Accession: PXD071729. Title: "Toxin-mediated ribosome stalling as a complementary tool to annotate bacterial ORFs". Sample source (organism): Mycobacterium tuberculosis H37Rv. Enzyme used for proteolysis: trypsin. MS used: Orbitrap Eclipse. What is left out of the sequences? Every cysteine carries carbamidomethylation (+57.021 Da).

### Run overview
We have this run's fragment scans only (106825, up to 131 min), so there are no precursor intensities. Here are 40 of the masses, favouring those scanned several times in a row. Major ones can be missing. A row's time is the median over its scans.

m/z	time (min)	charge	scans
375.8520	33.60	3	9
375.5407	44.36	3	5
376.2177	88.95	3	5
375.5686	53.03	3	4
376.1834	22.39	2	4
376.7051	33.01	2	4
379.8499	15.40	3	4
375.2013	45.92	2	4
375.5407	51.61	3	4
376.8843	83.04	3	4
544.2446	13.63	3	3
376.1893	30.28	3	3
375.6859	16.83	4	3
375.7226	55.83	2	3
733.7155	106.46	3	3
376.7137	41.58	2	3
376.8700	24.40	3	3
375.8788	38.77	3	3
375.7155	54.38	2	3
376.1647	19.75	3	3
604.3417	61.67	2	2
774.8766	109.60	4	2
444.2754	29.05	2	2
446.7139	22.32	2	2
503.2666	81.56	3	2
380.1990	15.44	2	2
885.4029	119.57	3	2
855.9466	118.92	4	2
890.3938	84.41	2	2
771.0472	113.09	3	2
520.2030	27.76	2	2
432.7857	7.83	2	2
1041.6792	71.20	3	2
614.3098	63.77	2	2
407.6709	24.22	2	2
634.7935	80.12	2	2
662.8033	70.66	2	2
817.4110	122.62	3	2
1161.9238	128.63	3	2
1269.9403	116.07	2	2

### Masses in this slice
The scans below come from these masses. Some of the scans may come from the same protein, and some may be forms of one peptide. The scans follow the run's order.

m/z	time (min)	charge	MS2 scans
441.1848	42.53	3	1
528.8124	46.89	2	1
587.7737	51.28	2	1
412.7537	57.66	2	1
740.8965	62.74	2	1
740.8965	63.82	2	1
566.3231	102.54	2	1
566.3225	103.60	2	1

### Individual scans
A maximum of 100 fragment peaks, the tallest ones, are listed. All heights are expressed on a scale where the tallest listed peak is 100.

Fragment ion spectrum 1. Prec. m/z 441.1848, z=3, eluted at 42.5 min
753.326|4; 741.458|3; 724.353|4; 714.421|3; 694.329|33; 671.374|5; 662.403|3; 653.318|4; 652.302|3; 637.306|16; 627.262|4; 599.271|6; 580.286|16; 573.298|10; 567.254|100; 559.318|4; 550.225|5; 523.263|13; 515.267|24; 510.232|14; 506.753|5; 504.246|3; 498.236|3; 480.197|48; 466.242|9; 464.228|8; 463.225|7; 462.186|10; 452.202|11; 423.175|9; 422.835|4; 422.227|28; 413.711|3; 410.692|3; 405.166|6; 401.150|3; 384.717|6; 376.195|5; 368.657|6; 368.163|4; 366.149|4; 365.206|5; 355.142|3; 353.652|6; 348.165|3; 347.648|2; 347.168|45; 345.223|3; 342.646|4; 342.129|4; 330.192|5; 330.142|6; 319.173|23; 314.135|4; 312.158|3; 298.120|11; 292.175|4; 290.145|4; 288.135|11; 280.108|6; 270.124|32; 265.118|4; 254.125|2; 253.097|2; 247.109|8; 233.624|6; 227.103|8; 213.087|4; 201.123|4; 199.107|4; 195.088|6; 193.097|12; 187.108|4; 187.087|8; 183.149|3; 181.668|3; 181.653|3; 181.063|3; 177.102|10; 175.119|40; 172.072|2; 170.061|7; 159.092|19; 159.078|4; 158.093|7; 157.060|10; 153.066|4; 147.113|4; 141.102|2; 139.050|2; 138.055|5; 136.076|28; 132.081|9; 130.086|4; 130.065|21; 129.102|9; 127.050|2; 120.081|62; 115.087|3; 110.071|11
Peak assignments: no ion series assigned
Proposed peptide: no peptide assigned
Some peaks fit a peptide that may have been co-isolated: HGGGGGGFGGGGFGSR (3+, m/z 440.87): y1 175.119, b2 195.088, y3 319.173, b5 366.149, b6 423.175, y4 466.242, b7 480.197, y5 523.263, y6 580.286, b8 627.262, y7 637.306, y8 694.329

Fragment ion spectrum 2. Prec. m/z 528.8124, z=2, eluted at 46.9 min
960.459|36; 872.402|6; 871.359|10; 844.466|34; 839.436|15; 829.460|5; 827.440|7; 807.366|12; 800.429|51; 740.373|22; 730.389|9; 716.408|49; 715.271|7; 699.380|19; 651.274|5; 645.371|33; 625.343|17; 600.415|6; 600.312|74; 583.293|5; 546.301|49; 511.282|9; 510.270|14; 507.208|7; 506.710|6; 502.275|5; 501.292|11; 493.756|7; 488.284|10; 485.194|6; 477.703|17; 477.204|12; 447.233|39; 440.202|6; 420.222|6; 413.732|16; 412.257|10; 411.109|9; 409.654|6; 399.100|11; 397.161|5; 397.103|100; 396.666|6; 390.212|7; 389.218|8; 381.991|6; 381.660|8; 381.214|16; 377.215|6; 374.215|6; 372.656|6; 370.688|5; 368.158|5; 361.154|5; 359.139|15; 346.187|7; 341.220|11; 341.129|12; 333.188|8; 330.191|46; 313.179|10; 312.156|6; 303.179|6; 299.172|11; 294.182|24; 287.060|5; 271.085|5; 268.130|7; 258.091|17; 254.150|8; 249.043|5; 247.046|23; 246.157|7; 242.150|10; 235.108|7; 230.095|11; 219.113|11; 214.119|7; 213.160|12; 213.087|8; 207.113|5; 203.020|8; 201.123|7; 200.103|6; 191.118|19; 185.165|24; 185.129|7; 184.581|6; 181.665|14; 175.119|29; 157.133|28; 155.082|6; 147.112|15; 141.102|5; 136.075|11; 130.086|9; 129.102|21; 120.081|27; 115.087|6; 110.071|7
Peak assignments:
ion	m/z
y1	175.119
a2	185.165
b2	213.160
VGG internal	214.119
y2	246.157
QAV internal	299.172
y3	333.188
b3	341.220
y4	390.212
b4	412.257
y9-H2O 2+	413.732
y5	447.233
y6	546.301
y7	645.371
y8-NH3	699.380
y8	716.408
y9-NH3	827.440
y9	844.466
Proposed peptide: VLQAVVGGSAR
Confidence: secure
Source protein: DUF5642 domain-containing protein (Rv0999, O05582)
Probably mixed in: AFVDHVVDR (2+, m/z 529.28): b2 219.113, y3 389.218, y4 488.284, y5 625.343, y6 740.373, y7 839.436

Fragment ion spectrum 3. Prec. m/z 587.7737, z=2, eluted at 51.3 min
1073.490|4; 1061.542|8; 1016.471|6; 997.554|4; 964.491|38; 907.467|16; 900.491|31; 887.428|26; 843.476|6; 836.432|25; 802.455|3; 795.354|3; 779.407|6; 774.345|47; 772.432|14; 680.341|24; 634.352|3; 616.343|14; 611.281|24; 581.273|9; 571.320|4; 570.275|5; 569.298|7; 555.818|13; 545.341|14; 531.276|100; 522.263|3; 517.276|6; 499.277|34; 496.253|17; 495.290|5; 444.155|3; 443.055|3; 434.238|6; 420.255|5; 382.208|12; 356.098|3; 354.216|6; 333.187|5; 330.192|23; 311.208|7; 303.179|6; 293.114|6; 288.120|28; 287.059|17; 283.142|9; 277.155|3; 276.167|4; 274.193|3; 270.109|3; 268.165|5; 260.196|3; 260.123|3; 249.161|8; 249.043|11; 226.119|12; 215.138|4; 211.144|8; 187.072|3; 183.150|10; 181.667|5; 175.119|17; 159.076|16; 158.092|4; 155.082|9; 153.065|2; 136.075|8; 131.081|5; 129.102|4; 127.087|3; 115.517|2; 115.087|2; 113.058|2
Peak assignments:
ion	m/z
a2	131.081
immonium Y	136.075
y1-NH3	158.092
b2	159.076
y1	175.119
a3	260.123
b3-H2O	270.109
b3	288.120
y3	333.187
y4	496.253
y5	611.281
y6	774.345
y7	887.428
y8	1016.471
y9	1073.490
Proposed peptide: TGELYDYSAR
Confidence: secure
Source protein: DUF5642 domain-containing protein (Rv0999, O05582)
Probably mixed in: LPGAGVVM(ox)GTTR (2+, m/z 587.82): b2 211.144, b3 268.165, y2 276.167, y4 434.238, b6 495.290, y5 581.273, y6 680.341, y7 779.407, y8 836.432, y9 907.467, y10 964.491, y11 1061.542

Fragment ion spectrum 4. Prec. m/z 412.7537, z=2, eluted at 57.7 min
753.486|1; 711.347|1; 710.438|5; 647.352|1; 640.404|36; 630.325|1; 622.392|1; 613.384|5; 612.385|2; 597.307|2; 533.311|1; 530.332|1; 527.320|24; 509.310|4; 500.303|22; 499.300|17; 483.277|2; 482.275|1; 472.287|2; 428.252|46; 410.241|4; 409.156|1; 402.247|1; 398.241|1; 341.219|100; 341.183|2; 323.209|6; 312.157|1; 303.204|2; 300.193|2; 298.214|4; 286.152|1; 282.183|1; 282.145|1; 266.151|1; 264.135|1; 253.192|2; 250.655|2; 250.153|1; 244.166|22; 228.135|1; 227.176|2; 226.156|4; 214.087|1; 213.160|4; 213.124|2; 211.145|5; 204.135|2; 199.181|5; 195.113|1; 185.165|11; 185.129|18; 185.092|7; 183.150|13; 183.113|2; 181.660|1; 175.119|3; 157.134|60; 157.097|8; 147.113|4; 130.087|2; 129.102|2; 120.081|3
Peak assignments:
ion	m/z
a2	157.097
y1	175.119
b2	185.092
y5	527.320
y6	640.404
Proposed peptide: SPILAAPR
Confidence: probable
Source protein: Uncharacterized protein (ERS007688_03309, A0A654TRS4)
Probably mixed in: ALIVSPPK (2+, m/z 412.77): y1 147.113, b2 185.129, y2 244.166, b3 298.214, y3 341.219, y4 428.252, y7 753.486

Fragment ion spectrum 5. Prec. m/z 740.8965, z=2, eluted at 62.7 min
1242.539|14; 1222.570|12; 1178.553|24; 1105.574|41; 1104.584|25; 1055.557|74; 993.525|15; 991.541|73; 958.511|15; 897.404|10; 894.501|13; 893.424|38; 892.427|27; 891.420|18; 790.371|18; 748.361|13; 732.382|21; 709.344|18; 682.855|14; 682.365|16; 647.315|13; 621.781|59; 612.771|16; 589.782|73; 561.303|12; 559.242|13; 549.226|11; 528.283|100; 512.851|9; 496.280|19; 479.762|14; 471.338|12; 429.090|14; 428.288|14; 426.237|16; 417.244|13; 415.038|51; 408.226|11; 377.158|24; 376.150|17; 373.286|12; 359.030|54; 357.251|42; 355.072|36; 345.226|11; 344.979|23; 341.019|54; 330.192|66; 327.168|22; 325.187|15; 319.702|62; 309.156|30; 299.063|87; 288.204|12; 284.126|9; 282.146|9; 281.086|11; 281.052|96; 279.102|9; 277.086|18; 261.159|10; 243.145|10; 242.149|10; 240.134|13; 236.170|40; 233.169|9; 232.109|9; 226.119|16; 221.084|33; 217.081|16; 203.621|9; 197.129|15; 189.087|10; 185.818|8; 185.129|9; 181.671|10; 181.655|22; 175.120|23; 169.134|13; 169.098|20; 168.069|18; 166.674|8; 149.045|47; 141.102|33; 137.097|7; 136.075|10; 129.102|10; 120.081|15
Peak assignments:
ion	m/z
a2	169.134
y1	175.120
b2	197.129
b4	325.187
b5-H2O	408.226
b5	426.237
y8 2+	479.762
y9-CH4SO 2+	496.280
y9 2+	528.283
y5	647.315
y13-H2O 2+	682.365
y13-NH3 2+	682.855
precursor-NH3 2+	732.382
y6	748.361
y8-CH4SO	894.501
y8	958.511
y9	1055.557
Proposed peptide: VPAGTPPITPEM(ox)VR
Confidence: secure
Source protein: Putative antitoxin VapB38 (vapB38, P9WJ25)
Probably mixed in: M(ox)EVLVTGGDTDLGR (2+, m/z 739.86): b2 277.086, y3 345.226, y5 561.303, y8 790.371, y9 891.420

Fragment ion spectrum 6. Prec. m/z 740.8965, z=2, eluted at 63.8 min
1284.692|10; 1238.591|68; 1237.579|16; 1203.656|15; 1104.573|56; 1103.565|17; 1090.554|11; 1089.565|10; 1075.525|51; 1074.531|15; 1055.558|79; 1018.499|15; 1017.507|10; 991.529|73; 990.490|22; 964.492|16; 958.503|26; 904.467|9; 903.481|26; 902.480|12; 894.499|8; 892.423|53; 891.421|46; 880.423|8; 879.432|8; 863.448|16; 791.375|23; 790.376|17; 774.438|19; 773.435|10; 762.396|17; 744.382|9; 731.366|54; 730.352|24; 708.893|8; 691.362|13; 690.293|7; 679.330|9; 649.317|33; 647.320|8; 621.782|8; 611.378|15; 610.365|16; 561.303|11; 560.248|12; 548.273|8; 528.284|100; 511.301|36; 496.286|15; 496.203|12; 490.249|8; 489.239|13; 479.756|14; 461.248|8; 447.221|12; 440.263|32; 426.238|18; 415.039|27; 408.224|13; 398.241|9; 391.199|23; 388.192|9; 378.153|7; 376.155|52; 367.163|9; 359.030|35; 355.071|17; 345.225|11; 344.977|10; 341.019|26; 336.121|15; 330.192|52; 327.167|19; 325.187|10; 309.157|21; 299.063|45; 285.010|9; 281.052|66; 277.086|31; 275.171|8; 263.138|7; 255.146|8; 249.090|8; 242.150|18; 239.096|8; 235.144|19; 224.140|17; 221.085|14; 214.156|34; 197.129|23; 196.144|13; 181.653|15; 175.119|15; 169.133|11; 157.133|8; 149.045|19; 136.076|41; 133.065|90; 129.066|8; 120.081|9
The same precursor as scan 5. Recurring here: that scan's b4, b5, y1, y5, y8, y8 2+, y9 and y9 2+.
Peak assignments:
ion	m/z
a2	169.133
y1	175.119
b2	197.129
b4	325.187
a5	398.241
b5-H2O	408.224
b5	426.238
y8 2+	479.756
y9-CH4SO 2+	496.286
y9 2+	528.284
y5	647.320
y13 2+	691.362
precursor-CH4SO 2+	708.893
y6-H2O	730.352
y8	958.503
y9	1055.558
Proposed peptide: VPAGTPPITPEM(ox)VR
Confidence: secure
Source protein: Putative antitoxin VapB38 (vapB38, P9WJ25)
Probably mixed in: YVQVNGTPGPDETTLTTGDAGK (3+, m/z 741.03): b2 263.138, y3 275.171, b3 391.199, y5 447.221, y7 649.317, y8 762.396, y9 863.448, y10 964.492

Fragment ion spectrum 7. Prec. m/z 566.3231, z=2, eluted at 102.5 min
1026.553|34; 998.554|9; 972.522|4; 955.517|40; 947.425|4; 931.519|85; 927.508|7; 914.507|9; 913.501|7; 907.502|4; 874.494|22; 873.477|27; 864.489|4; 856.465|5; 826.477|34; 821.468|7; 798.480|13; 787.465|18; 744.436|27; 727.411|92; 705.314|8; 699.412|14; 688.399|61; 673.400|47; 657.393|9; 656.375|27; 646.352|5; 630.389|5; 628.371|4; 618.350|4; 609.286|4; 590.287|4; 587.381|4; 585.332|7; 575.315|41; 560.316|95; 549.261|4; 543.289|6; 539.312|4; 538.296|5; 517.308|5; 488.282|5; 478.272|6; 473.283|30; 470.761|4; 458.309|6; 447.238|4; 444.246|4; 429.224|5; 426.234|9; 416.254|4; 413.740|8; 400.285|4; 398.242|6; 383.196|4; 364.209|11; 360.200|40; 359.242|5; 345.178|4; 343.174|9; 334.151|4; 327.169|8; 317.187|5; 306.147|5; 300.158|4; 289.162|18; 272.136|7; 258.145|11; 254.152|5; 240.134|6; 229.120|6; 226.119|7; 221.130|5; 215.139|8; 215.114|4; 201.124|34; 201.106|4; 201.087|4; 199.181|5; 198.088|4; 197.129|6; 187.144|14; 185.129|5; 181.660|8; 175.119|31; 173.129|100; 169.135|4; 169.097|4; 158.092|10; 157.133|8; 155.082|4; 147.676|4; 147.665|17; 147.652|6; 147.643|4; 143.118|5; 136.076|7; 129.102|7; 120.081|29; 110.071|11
Peak assignments:
ion	m/z
y1-NH3	158.092
a2	173.129
y1	175.119
b2	201.124
b3-H2O	240.134
b3	258.145
b4-H2O	327.169
b4	345.178
y3	359.242
b5-H2O	426.234
b5	444.246
y4	488.282
b6-H2O	539.312
y5	575.315
y6	688.399
y7	787.465
y8	874.494
y9-H2O	913.501
y9	931.519
Proposed peptide: SLGSVISELAR
Confidence: secure
Source protein: Putative antitoxin VapB38 (vapB38, P9WJ25)
Probably mixed in: VRDTLAAVEAISIAGGR (3+, m/z 566.99): y3 289.162, y4 360.200, y5 473.283, y6 560.316, b5 585.332, b6 656.375, y7 673.400, b7 727.411, y8 744.436, b8 826.477, y9 873.477, b9 955.517, b10 1026.553

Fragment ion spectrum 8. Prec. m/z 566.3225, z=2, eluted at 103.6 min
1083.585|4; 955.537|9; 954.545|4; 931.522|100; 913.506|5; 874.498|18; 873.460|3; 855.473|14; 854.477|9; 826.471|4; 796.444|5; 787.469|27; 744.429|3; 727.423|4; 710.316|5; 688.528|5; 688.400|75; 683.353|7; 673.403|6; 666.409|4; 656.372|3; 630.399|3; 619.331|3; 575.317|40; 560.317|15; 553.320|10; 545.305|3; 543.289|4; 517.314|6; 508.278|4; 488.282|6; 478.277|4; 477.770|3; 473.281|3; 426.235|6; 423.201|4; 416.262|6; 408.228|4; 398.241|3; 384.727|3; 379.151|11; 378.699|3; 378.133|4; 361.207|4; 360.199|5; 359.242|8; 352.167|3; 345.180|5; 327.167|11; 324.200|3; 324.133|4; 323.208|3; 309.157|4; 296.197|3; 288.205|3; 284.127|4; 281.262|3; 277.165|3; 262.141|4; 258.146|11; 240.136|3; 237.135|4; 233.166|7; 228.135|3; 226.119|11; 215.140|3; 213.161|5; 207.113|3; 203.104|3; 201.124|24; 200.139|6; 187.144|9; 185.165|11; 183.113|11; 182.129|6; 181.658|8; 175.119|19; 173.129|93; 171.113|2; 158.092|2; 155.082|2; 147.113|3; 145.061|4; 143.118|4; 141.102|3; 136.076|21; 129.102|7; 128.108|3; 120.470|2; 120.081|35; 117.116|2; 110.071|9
Same precursor as scan 7. The peaks in common include scan 7's y1, y3, y4, y5, y6, y7, y8 and y9.
Peak assignments:
ion	m/z
LG-CO internal	143.118
GS internal	145.061
y1-NH3	158.092
LG internal	171.113
a2	173.129
y1	175.119
b2-H2O	183.113
VI-CO internal	185.165
b2	201.124
VI internal	213.161
b3-H2O	240.136
b3	258.146
b4-H2O	327.167
b4	345.180
y3	359.242
b5-H2O	426.235
y4	488.282
y5	575.317
y6	688.400
y7	787.469
y8	874.498
y9-H2O	913.506
y9	931.522
Proposed peptide: SLGSVISELAR
Confidence: secure
Source protein: Putative antitoxin VapB38 (vapB38, P9WJ25)
Probably mixed in: VRDTLAAVEAISIAGGR (3+, m/z 566.99): y4 360.199, y5 473.281, y6 560.317, b6 656.372, y7 673.403

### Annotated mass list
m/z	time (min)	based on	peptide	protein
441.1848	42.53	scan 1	unknown	-
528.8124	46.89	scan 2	VLQAVVGGSAR	DUF5642 domain-containing protein (O05582)
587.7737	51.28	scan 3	TGELYDYSAR	DUF5642 domain-containing protein (O05582)
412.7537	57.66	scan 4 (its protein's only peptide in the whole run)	SPILAAPR	Uncharacterized protein (A0A654TRS4) (rests on one peptide)
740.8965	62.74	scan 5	VPAGTPPITPEM(ox)VR	vapB38
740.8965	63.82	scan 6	VPAGTPPITPEM(ox)VR	vapB38
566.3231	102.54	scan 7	SLGSVISELAR	vapB38
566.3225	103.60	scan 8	SLGSVISELAR	vapB38

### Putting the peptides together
- Scans 2 and 3: 2 peptides of DUF5642 domain-containing protein (Rv0999, O05582). These scans cover residues 191-211 of its 252 residues.
- Scans 5, 6, 7 and 8: 2 peptides of Putative antitoxin VapB38 (vapB38, P9WJ25). These scans cover residues 25-35 and 54-67 of its 73 residues.